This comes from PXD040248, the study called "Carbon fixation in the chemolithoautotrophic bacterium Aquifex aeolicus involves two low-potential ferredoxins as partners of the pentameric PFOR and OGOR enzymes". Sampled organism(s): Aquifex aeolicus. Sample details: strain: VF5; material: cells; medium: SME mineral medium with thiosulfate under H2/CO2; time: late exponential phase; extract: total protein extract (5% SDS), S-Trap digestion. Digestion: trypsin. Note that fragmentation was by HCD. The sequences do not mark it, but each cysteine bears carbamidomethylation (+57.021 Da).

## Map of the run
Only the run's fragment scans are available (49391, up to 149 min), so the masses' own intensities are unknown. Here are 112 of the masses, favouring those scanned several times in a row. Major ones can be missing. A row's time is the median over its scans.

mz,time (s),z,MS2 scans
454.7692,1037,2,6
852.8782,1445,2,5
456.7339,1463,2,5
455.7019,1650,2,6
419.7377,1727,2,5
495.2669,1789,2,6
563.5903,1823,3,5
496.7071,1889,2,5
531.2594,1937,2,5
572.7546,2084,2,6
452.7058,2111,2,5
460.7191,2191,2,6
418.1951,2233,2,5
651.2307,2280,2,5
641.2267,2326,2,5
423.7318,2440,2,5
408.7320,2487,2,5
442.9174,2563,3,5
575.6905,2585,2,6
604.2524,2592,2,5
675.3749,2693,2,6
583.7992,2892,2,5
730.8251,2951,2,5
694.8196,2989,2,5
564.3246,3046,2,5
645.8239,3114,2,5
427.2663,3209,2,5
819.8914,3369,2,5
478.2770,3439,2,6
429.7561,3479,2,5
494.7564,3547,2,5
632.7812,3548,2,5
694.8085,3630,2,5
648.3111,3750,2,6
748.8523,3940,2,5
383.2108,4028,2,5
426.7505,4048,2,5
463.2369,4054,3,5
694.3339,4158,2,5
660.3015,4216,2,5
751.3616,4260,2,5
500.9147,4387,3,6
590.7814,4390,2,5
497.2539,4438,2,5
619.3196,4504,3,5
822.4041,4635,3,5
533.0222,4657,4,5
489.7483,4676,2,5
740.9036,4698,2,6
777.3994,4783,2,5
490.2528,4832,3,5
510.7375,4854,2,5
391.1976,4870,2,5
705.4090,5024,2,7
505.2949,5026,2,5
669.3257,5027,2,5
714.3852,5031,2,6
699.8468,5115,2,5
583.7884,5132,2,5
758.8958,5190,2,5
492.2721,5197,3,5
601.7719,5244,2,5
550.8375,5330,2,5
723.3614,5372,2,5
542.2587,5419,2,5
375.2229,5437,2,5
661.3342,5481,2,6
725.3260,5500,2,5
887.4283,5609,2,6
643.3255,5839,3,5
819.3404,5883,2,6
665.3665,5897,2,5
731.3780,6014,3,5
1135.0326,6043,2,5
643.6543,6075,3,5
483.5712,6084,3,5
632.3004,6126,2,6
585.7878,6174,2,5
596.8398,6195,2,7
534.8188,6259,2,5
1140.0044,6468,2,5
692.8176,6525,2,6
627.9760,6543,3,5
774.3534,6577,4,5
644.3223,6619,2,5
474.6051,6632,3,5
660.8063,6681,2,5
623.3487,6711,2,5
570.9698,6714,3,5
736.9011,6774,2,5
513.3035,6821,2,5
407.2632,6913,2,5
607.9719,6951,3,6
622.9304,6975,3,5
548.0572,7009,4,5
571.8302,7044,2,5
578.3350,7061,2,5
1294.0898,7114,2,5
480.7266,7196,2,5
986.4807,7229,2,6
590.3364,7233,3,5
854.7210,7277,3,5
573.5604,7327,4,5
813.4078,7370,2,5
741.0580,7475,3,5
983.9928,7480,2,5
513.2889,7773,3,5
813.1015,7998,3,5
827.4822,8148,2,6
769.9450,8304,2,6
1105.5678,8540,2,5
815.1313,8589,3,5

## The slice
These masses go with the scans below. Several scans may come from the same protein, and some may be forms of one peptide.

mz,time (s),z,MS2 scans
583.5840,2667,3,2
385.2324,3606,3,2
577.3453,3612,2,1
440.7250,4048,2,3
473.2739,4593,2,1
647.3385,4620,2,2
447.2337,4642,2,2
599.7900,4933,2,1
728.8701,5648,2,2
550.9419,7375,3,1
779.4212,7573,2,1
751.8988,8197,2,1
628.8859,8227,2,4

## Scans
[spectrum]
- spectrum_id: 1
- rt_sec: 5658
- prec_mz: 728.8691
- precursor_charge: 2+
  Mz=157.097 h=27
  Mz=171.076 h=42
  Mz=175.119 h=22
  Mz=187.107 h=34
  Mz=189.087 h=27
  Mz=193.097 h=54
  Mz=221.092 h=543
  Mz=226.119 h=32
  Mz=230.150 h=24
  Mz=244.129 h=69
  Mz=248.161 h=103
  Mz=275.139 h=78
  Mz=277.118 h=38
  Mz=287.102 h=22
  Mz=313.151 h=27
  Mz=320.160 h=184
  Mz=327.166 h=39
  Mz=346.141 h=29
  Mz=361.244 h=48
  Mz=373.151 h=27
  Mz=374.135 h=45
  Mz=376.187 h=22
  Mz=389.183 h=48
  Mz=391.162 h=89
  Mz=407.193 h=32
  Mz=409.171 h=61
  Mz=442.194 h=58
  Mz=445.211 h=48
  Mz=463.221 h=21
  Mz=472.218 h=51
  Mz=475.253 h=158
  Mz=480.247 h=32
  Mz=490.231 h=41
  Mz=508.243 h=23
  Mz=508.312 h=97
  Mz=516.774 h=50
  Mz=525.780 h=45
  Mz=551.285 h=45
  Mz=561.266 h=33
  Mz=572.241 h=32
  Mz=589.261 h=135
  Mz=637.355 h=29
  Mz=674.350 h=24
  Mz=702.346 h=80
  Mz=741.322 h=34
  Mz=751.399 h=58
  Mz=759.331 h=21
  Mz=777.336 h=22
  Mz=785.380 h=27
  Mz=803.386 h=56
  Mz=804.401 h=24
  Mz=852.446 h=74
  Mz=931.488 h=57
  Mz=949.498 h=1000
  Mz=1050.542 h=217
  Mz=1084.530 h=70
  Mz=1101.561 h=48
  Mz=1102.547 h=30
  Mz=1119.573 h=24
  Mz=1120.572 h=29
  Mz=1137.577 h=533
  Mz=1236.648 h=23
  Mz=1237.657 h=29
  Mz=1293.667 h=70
Fragment matches: 248.161 is y2; 361.244 is y3; 508.312 is y4; 637.355 is y5; 751.399 is y6; 852.446 is y7; 949.498 is y8; 475.253 is y8^2; 1050.542 is y9; 525.780 is y9^2; 1137.577 is y10; 1236.648 is y11; 1293.667 is y12; 221.092 is b2; 320.160 is b3; 407.193 is b4; 508.243 is b5; 230.150 is y2-H2O; 931.488 is y8-H2O; 516.774 is y9-H2O^2; 1119.573 is y10-H2O; 389.183 is b4-H2O; 490.231 is b5-H2O; 193.097 is a2; 480.247 is a5; 157.097 is int(GV); 171.076 is int(ST-H2O); 187.107 is int(VS); 189.087 is int(ST); 226.119 is int(GVS-H2O); 244.129 is int(GVS); 277.118 is int(EF); 313.151 is int(PTN); 373.151 is int(NEF-H2O); 391.162 is int(NEF); 442.194 is int(PTNE); 589.261 is int(PTNEF); 702.346 is int(PTNEFI); 1120.572 is y10-H2O+i; 1237.657 is y11+i
Sequence: YGVSTPTNEFITK - very high
Source protein: 2-dehydropantoate 2-reductase (aq_1727, O67619)

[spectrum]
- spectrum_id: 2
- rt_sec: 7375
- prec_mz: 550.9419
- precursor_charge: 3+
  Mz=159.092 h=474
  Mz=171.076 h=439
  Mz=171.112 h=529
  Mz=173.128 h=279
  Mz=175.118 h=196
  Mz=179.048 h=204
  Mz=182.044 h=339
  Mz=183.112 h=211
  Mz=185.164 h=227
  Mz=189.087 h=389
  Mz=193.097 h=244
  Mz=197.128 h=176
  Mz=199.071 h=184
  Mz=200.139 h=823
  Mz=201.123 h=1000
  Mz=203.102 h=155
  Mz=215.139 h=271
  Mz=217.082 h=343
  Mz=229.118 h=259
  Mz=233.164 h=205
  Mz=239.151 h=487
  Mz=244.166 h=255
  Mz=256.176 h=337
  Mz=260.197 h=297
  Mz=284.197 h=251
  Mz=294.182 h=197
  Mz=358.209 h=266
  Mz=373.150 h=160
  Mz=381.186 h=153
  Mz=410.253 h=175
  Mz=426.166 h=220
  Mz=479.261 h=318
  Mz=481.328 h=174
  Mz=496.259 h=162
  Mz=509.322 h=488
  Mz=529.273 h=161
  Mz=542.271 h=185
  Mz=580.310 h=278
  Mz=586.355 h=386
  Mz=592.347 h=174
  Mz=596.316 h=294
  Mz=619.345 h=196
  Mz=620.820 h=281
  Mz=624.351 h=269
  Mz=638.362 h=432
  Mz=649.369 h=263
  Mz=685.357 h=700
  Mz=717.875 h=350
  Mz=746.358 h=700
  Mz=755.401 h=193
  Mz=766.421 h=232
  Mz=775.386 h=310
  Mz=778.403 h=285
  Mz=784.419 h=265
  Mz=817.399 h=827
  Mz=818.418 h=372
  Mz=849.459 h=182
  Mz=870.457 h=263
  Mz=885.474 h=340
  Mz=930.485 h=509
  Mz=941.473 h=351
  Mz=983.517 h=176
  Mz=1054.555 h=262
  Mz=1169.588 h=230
Fragment matches: 294.182 is y2; 479.261 is y4; 592.347 is y5; 755.401 is y6; 983.517 is y8; 1054.555 is y9; 596.316 is y10^2; 717.875 is y13^2; 775.386 is y14^2; 217.082 is b2; 199.071 is b2-H2O; 189.087 is a2
Sequence: TDSGVHALDYIANFK - very high
Source protein: tRNA pseudouridine synthase A (truA, O66953)
Further peaks fit a co-eluting peptide: VRPGVEQTVYDFIK/3 at m/z 550.97, with 256.176 is b2; 260.197 is y2; 410.253 is b4; 509.322 is b5; 638.362 is b6; 685.357 is y5; 766.421 is b7; 784.419 is y6; 885.474 is y7

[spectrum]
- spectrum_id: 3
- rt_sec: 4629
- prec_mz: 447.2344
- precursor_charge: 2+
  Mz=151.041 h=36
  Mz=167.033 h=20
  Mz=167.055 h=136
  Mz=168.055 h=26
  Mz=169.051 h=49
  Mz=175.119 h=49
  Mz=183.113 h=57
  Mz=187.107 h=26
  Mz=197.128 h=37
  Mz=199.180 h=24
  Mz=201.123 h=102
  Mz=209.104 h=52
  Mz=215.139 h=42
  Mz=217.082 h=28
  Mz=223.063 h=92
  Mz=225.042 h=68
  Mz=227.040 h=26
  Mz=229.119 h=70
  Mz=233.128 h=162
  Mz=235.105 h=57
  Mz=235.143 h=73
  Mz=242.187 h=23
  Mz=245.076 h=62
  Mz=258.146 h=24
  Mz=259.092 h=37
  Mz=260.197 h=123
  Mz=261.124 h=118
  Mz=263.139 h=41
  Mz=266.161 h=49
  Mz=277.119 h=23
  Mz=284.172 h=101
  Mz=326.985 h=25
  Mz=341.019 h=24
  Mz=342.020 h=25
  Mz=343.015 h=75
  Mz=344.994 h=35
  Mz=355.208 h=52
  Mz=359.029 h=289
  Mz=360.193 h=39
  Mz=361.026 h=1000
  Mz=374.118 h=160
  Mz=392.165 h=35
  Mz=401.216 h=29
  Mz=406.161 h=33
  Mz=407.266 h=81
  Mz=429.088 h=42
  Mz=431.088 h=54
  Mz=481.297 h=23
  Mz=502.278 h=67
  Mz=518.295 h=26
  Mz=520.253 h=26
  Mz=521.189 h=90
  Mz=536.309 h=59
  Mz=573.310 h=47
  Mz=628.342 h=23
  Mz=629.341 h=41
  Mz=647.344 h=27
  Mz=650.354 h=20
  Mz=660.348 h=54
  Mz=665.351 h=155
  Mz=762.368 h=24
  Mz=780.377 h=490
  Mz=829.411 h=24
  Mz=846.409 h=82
Fragment matches: 260.197 is y2; 407.266 is y3; 536.309 is y4; 665.351 is y5; 780.377 is y6; 229.119 is b2; 242.187 is y2-H2O; 518.295 is y4-H2O; 647.344 is y5-H2O; 762.368 is y6-H2O; 201.123 is a2; 374.118 is int(DEE); 406.161 is int(EEF); 521.189 is int(DEEF)
Sequence: IDEEFLK - high
Source protein: 2-dehydropantoate 2-reductase (aq_1727, O67619)

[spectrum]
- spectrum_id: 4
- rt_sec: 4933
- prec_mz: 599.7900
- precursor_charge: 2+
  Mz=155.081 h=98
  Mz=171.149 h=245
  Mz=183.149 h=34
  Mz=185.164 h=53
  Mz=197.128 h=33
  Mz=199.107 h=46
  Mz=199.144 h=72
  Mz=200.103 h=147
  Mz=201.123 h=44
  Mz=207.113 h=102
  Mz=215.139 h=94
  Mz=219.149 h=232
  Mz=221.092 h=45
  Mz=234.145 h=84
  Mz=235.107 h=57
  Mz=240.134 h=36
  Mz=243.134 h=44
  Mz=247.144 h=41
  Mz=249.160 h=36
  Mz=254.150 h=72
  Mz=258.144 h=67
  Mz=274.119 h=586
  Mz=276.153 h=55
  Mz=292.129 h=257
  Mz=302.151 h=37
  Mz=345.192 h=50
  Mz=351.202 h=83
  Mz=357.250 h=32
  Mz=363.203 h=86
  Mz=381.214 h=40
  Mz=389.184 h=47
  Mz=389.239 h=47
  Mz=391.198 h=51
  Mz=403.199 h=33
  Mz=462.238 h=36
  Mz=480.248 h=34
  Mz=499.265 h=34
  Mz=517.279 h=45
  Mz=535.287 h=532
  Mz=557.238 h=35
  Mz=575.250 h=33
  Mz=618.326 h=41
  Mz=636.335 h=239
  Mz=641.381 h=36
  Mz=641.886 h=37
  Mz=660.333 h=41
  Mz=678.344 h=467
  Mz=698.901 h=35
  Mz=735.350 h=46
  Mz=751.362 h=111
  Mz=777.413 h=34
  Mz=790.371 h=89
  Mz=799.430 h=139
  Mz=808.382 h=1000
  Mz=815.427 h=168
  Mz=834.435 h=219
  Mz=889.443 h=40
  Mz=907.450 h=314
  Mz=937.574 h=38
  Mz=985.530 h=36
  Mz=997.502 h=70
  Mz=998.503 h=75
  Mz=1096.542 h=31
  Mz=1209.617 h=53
Fragment matches: 234.145 is y2; 381.214 is y3; 535.287 is y5; 636.335 is y6; 751.362 is y7; 808.382 is y8; 907.450 is y9; 292.129 is b3; 391.198 is b4; 363.203 is y3-H2O; 517.279 is y5-H2O; 618.326 is y6-H2O; 790.371 is y8-H2O; 889.443 is y9-H2O; 274.119 is b3-H2O; 155.081 is int(PG); 199.107 is int(TP); 207.113 is int(SF-CO); 219.149 is int(FV-CO); 235.107 is int(SF); 247.144 is int(FV); 302.151 is int(PGF); 389.184 is int(PGFS); 403.199 is int(TPGF)
Sequence: GSFVGDTPGFSK - very high
Source protein: Small ribosomal subunit biogenesis GTPase RsgA (rsgA, O66555)

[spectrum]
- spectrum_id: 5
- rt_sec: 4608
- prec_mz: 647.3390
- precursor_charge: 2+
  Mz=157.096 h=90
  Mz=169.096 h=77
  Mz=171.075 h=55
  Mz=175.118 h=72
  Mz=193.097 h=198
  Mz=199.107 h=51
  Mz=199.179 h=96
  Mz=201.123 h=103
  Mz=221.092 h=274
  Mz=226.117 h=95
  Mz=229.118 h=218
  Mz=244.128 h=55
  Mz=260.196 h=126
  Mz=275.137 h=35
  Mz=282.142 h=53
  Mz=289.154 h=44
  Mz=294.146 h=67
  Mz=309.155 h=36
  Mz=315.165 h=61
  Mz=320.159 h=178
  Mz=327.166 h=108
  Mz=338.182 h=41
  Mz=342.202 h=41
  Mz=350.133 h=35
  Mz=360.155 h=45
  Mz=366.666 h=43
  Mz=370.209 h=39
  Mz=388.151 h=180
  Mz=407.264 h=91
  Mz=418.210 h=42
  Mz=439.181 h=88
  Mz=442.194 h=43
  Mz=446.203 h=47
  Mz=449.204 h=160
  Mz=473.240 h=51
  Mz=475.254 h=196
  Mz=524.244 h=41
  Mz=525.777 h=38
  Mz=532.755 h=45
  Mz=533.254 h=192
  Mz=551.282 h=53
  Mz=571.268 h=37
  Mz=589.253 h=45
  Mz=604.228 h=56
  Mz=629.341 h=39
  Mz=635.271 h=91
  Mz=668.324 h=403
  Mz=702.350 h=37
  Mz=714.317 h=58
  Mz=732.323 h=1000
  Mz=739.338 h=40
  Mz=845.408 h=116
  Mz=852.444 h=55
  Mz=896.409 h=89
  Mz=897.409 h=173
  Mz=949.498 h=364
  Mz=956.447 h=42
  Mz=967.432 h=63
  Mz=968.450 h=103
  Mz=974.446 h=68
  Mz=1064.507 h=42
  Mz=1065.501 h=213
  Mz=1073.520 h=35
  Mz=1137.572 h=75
Against scan 1, the neutral mass is about 163.06 Da lighter. Recurring here: that scan's y7, y8, y8^2, y9^2 and y10. Shifted by that mass: scan 1's b3 to 157.096 (b2 here), b4 to 244.128 (b3 here).
Fragment matches: 852.444 is y7; 949.498 is y8; 475.254 is y8^2; 525.777 is y9^2; 1137.572 is y10; 157.096 is b2; 244.128 is b3; 418.210 is y7-NH3^2; 226.117 is b3-H2O; 327.166 is b4-H2O
Sequence: GVSTPTNEFITK - low
Source protein: 2-dehydropantoate 2-reductase (aq_1727, O67619), if the peptide is right

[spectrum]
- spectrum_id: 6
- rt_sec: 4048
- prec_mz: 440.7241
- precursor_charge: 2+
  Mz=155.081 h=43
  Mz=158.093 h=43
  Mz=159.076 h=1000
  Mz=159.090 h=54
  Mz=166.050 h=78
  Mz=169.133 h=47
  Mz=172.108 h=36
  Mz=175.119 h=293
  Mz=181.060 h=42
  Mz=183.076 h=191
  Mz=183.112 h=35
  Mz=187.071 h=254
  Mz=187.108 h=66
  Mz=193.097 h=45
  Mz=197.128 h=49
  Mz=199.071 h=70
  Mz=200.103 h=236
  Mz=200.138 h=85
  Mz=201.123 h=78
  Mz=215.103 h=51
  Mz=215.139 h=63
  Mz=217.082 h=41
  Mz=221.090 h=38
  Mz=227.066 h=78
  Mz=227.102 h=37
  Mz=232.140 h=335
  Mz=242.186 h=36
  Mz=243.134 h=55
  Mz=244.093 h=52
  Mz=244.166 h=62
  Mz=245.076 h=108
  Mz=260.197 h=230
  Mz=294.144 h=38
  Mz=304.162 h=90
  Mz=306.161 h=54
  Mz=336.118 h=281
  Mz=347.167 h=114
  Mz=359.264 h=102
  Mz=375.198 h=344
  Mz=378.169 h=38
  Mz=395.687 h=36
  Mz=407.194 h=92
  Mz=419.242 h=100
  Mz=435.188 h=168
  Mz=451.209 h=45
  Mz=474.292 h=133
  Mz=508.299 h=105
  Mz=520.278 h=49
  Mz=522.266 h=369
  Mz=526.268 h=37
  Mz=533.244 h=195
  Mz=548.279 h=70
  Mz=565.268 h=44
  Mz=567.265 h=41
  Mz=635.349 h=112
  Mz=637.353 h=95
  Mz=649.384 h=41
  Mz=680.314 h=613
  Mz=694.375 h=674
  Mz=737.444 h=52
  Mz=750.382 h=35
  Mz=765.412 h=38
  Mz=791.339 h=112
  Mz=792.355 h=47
Fragment matches: 260.197 is y2; 359.264 is y3; 474.292 is y4; 637.353 is y5; 694.375 is y6; 765.412 is y7; 187.071 is b2; 244.093 is b3; 242.186 is y2-H2O; 159.076 is a2; 336.118 is int(GYD); 378.169 is int(YDV); 435.188 is int(GYDV)
Sequence: DAGYDVLK - very high
Source protein: Small ribosomal subunit biogenesis GTPase RsgA (rsgA, O66555)

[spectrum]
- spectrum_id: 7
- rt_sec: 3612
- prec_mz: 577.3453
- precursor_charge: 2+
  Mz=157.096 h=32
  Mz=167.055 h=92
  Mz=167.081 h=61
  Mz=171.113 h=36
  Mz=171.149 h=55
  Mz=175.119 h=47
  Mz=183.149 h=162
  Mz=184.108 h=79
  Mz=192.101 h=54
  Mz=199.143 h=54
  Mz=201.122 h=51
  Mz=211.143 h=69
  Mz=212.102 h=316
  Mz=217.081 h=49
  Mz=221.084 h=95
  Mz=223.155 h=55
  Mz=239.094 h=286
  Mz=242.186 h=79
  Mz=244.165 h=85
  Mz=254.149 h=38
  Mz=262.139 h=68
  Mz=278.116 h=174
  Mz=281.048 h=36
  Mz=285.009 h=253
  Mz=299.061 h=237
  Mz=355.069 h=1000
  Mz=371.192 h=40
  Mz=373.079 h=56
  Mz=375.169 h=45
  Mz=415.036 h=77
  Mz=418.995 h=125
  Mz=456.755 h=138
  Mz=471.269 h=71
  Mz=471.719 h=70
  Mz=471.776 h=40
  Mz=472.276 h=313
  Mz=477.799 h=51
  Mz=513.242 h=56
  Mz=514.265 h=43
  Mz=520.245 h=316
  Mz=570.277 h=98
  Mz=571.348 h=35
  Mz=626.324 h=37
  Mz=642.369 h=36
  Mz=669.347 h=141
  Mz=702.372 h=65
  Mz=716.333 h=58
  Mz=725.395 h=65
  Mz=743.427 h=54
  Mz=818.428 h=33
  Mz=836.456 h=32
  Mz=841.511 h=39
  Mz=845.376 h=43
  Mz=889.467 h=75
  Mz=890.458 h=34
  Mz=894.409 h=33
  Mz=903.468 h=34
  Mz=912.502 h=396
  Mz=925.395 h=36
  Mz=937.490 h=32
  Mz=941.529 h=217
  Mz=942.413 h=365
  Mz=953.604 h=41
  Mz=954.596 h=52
Fragment matches: 244.165 is y2; 472.276 is y4; 702.372 is y6; 912.502 is y8; 456.755 is y8^2; 242.186 is b2
Sequence: LKPLTEEVPK - high
Source protein: Bifunctional IPC transferase and DIPP synthase (spsI, O67379)

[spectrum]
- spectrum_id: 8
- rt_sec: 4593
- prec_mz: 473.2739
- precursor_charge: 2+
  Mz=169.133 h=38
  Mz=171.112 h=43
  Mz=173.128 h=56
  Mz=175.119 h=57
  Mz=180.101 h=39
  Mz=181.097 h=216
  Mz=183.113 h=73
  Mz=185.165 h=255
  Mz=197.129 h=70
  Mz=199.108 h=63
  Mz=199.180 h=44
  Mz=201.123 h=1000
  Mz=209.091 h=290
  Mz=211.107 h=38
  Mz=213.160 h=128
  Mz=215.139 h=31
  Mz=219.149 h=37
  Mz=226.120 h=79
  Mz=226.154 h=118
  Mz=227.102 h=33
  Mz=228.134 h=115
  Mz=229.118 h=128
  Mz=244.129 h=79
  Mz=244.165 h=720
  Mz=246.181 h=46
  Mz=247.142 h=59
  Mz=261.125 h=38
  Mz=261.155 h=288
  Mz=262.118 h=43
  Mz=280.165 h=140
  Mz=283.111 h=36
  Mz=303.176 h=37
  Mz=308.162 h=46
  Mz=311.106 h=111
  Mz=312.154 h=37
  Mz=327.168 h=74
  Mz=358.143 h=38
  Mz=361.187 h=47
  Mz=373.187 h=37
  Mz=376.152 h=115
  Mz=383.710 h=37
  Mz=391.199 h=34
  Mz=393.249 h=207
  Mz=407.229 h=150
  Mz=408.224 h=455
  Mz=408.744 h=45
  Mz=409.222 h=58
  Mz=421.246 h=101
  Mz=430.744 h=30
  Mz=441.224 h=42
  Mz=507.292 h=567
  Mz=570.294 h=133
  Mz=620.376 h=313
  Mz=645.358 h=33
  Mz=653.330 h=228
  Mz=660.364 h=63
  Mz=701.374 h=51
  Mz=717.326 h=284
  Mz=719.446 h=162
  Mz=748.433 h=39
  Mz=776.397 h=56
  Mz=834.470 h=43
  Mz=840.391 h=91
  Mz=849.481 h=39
Fragment matches: 261.155 is y2; 408.224 is y3; 507.292 is y4; 620.376 is y5; 719.446 is y6; 227.102 is b2; 244.129 is y2-NH3; 391.199 is y3-NH3; 209.091 is b2-H2O; 308.162 is b3-H2O; 421.246 is b4-H2O; 199.108 is a2; 361.187 is int(VFN)
Sequence: EPVIVFNK - very high
Source protein: Small ribosomal subunit biogenesis GTPase RsgA (rsgA, O66555)

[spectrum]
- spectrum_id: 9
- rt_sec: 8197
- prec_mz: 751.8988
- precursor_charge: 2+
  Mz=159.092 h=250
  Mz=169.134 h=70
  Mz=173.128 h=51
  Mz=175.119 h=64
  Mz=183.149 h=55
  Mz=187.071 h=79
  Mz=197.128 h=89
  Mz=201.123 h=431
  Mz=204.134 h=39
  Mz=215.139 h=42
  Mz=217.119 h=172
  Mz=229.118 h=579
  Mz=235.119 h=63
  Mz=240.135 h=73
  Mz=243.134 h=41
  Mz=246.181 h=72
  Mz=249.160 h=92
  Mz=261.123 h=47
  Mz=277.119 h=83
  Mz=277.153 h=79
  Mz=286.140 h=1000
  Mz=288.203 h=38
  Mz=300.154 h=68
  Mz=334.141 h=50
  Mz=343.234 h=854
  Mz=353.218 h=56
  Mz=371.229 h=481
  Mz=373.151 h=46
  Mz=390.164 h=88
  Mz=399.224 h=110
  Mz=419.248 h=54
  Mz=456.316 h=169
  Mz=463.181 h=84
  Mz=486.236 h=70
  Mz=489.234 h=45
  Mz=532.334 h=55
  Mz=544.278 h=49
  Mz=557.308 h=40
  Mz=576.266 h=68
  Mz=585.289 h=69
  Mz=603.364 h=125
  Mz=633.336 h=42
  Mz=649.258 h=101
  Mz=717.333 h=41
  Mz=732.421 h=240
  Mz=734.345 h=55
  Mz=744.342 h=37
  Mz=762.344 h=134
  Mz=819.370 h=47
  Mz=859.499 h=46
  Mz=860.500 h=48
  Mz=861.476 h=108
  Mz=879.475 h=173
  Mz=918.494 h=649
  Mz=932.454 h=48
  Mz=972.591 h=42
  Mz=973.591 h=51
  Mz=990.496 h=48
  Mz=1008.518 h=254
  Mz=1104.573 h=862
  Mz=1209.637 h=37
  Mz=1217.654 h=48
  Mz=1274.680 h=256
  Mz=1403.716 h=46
Fragment matches: 246.181 is y2; 343.234 is y3; 456.316 is y4; 861.476 is y7; 918.494 is y8; 1104.573 is y9; 1217.654 is y10; 1274.680 is y11; 1403.716 is y12; 229.118 is b2; 286.140 is b3; 399.224 is b4; 544.278 is y9-NH3^2; 201.123 is a2; 371.229 is a4; 169.134 is int(PV-CO); 187.071 is int(EG); 197.128 is int(PV); 215.139 is int(EI-CO); 243.134 is int(EI); 277.119 is int(EF); 300.154 is int(EGI); 334.141 is int(GEF); 373.151 is int(WGE); 463.181 is int(GEFE); 486.236 is int(EGIW); 159.092 is imm W
Sequence: VEGIWGEFEIPVK - very high
Source protein: 2-dehydropantoate 2-reductase (aq_1727, O67619)

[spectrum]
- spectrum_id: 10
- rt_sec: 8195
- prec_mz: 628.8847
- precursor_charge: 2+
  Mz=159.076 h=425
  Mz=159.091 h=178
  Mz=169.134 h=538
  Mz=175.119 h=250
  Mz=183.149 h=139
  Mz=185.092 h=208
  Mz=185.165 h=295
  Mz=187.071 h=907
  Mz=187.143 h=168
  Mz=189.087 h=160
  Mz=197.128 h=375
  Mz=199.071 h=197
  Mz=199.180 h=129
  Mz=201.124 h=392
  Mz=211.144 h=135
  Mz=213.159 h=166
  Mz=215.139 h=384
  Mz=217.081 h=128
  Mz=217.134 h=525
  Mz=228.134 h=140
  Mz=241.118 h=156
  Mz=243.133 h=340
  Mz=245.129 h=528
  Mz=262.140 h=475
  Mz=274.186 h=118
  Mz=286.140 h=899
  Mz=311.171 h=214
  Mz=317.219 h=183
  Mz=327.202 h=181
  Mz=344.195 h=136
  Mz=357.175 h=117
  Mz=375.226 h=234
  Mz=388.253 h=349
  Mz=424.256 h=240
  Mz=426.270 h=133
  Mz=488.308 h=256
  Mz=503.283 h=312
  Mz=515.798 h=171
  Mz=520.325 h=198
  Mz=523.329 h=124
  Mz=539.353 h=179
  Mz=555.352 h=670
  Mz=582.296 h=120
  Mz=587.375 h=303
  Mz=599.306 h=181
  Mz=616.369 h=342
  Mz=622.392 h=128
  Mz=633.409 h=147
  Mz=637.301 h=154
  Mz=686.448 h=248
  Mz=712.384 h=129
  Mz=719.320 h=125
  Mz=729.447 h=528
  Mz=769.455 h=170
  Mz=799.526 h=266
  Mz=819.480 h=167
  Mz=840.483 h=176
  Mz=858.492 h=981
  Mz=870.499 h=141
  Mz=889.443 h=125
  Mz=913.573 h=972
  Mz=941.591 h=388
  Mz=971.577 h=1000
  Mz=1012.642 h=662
Fragment matches: no assignments
Sequence: unassigned

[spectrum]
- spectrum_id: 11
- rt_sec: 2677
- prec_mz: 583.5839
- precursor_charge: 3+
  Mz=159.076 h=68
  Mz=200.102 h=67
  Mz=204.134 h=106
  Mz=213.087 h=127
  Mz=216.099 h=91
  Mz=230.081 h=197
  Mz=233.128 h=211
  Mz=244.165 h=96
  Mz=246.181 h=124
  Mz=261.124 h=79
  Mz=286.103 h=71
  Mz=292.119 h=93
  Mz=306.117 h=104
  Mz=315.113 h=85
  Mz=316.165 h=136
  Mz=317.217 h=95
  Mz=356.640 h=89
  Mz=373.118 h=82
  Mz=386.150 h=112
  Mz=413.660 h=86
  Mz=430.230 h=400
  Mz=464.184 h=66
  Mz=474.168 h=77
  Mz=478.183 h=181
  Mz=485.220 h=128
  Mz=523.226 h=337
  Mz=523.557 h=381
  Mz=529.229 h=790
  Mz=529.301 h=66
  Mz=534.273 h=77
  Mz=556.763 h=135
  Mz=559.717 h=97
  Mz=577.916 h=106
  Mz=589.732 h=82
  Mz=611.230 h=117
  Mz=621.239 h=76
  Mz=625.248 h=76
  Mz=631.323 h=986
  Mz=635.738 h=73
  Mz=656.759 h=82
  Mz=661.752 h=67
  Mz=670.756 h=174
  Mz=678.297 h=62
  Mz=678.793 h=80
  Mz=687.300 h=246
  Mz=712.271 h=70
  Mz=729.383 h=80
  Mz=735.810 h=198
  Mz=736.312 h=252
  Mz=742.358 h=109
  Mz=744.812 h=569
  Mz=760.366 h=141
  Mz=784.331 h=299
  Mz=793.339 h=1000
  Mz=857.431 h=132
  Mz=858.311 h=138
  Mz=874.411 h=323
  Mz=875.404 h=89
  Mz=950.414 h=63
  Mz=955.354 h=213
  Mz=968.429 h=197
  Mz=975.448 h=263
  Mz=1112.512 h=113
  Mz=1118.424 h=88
Fragment matches: 246.181 is y2; 317.217 is y3; 534.273 is y5; 631.323 is y6; 316.165 is y6^2; 760.366 is y7; 874.411 is y8; 975.448 is y9; 1112.512 is y10; 556.763 is y10^2; 687.300 is y12^2; 744.812 is y13^2; 793.339 is y14^2; 529.229 is y14^3; 261.124 is b2; 1118.424 is b9; 559.717 is b9^2; 742.358 is y7-H2O; 678.297 is y12-H2O^2; 678.793 is y12-NH3^2; 735.810 is y13-H2O^2; 784.331 is y14-H2O^2; 233.128 is a2; 577.916 is prec-NH3^3; 213.087 is int(PD); 216.099 is int(TN); 315.113 is int(PGC); 373.118 is int(PDC); 386.150 is int(PGCA); 474.168 is int(PDCT); 485.220 is int(PGCAV); 712.271 is int(PDCTHT); 736.312 is y13-H2O^2+i
Sequence: YPDCTHTNEPGCAVK - very high
Source protein: Small ribosomal subunit biogenesis GTPase RsgA (rsgA, O66555)

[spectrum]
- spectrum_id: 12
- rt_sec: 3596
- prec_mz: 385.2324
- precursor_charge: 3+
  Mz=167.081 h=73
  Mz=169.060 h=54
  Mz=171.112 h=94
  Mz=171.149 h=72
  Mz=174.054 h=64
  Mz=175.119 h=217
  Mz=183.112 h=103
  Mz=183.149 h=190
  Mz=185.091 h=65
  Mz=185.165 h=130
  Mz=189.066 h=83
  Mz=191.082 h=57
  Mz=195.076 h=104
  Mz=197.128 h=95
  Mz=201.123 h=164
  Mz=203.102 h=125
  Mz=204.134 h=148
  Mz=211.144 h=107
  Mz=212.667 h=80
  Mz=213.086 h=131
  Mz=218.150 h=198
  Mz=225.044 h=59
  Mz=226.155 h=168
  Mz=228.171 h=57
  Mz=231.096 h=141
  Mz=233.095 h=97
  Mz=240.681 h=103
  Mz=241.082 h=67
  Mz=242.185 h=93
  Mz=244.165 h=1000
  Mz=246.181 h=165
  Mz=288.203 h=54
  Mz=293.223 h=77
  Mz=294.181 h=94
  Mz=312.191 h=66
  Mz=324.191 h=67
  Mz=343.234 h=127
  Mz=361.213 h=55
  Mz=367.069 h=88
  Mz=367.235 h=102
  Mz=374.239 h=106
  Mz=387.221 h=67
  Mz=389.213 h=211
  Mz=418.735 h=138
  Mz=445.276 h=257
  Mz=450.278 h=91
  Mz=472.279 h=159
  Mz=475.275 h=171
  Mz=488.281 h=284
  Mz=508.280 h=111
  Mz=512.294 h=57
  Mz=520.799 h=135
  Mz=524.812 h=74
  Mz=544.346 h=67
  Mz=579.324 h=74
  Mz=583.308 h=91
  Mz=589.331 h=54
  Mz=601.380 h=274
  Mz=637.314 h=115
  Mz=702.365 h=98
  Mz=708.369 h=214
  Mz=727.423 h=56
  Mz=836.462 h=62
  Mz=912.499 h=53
Same neutral mass as scan 7, in a different charge state and at about the same time. The peaks in common include that scan's b2, y2, y4, y6 and y8.
Fragment matches: 244.165 is y2; 343.234 is y3; 472.279 is y4; 702.365 is y6; 912.499 is y8; 520.799 is y9^2; 242.185 is b2; 226.155 is y2-H2O; 583.308 is y5-H2O; 512.294 is y9-NH3^2; 218.150 is b4-NH3^2; 294.181 is int(PLT-H2O); 312.191 is int(PLT)
Sequence: LKPLTEEVPK - very high
Source protein: Bifunctional IPC transferase and DIPP synthase (spsI, O67379)

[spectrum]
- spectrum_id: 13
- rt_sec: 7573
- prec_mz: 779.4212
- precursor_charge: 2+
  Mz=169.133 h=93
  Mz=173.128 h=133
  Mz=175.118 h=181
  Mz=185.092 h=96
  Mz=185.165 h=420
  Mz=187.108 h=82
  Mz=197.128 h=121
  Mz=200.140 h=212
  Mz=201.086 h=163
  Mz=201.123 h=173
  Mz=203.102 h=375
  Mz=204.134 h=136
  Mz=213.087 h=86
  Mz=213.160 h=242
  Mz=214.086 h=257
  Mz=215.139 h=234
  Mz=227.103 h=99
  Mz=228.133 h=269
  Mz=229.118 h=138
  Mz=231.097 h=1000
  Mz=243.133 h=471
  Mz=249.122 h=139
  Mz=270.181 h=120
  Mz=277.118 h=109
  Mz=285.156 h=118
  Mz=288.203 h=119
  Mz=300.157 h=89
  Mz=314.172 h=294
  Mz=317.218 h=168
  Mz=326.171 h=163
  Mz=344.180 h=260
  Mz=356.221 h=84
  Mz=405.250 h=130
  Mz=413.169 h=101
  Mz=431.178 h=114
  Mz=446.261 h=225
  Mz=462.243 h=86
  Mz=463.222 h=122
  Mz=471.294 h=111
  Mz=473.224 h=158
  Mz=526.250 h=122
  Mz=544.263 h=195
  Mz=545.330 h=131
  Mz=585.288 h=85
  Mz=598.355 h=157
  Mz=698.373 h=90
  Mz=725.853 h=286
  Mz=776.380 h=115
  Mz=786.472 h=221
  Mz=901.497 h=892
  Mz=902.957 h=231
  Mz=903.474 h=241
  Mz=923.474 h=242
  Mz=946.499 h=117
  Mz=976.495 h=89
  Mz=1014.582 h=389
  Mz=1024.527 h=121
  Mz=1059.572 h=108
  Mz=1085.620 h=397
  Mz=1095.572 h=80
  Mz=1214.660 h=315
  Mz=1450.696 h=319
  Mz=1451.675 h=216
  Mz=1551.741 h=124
Fragment matches: 204.134 is y2; 317.218 is y3; 446.261 is y4; 545.330 is y5; 786.472 is y8; 901.497 is y9; 1014.582 is y10; 1085.620 is y11; 1214.660 is y12; 231.097 is b2; 344.180 is b3; 473.224 is b4; 544.263 is b5; 187.108 is y2-NH3; 356.221 is y7-H2O^2; 213.087 is b2-H2O; 326.171 is b3-H2O; 526.250 is b5-H2O; 203.102 is a2; 185.165 is int(IV-CO); 201.086 is int(EA); 201.123 is int(LN[Deamidated]-CO); 213.160 is int(IV); 215.139 is int(EI-CO); 229.118 is int(LN[Deamidated]); 243.133 is int(EI); 300.157 is int(ALN[Deamidated]); 314.172 is int(IEA)
Sequence: TEIEALN[Deamidated]GAIVELGK - very high
Source protein: 2-dehydropantoate 2-reductase (aq_1727, O67619)

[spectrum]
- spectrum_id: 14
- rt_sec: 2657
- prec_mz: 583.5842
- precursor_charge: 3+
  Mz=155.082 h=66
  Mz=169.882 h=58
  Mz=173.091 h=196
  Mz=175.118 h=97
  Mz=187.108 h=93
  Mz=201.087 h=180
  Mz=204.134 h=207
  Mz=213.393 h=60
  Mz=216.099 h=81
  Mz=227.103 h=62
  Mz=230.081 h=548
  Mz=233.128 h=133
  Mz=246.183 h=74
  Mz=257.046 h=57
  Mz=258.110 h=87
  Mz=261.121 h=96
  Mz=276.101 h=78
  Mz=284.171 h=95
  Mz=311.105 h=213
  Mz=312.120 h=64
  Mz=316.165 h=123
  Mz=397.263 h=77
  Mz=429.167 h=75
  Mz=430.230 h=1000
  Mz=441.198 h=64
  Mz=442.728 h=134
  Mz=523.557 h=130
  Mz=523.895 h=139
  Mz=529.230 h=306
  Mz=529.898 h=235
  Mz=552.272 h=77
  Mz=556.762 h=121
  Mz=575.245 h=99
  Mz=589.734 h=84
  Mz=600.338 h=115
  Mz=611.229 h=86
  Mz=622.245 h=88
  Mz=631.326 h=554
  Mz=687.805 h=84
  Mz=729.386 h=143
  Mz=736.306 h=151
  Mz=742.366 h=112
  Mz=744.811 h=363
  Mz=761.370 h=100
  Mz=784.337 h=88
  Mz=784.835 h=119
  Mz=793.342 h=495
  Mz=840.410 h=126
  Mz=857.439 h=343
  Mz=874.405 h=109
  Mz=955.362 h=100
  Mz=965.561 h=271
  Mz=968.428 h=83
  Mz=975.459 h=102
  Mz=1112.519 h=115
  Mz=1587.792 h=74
The same precursor as scan 11 and at about the same time. Shared peaks include that scan's y6^2, y8, y9, y10, y10^2, y13^2, y14^2 and y14^3.
Fragment matches: 246.183 is y2; 631.326 is y6; 316.165 is y6^2; 874.405 is y8; 975.459 is y9; 1112.519 is y10; 556.762 is y10^2; 744.811 is y13^2; 793.342 is y14^2; 529.230 is y14^3; 261.121 is b2; 742.366 is y7-H2O; 736.306 is y13-NH3^2; 784.337 is y14-H2O^2; 784.835 is y14-NH3^2; 429.167 is b7-H2O^2; 233.128 is a2; 611.229 is int(PDCTH)
Sequence: YPDCTHTNEPGCAVK - very high
Source protein: Small ribosomal subunit biogenesis GTPase RsgA (rsgA, O66555)

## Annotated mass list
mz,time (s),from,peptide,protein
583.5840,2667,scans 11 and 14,YPDCTHTNEPGCAVK,rsgA
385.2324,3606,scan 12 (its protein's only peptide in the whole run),LKPLTEEVPK,spsI (rests on one peptide)
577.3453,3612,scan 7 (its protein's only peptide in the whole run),LKPLTEEVPK,spsI (rests on one peptide)
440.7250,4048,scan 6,DAGYDVLK,rsgA
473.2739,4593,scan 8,EPVIVFNK,rsgA
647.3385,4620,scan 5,GVSTPTNEFITK (uncertain),"aq_1727, if the peptide is right"
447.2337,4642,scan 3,IDEEFLK,aq_1727
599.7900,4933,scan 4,GSFVGDTPGFSK,rsgA
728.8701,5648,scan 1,YGVSTPTNEFITK,aq_1727
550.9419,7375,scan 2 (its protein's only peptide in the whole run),TDSGVHALDYIANFK,truA (rests on one peptide)
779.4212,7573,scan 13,TEIEALN[Deamidated]GAIVELGK,aq_1727
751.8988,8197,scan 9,VEGIWGEFEIPVK,aq_1727
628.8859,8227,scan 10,not assigned,-

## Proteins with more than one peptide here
- Scans 1, 3, 9 and 13: 4 peptides of 2-dehydropantoate 2-reductase (aq_1727, O67619). These scans cover residues 42-54, 152-158, 269-283 and 285-297 of its 310 residues. Scan 5 may belong here too.
- Scans 4, 6, 8, 11 and 14: 4 peptides of Small ribosomal subunit biogenesis GTPase RsgA (rsgA, O66555). These scans cover residues 112-119, 140-147, 217-228 and 254-268 of its 302 residues.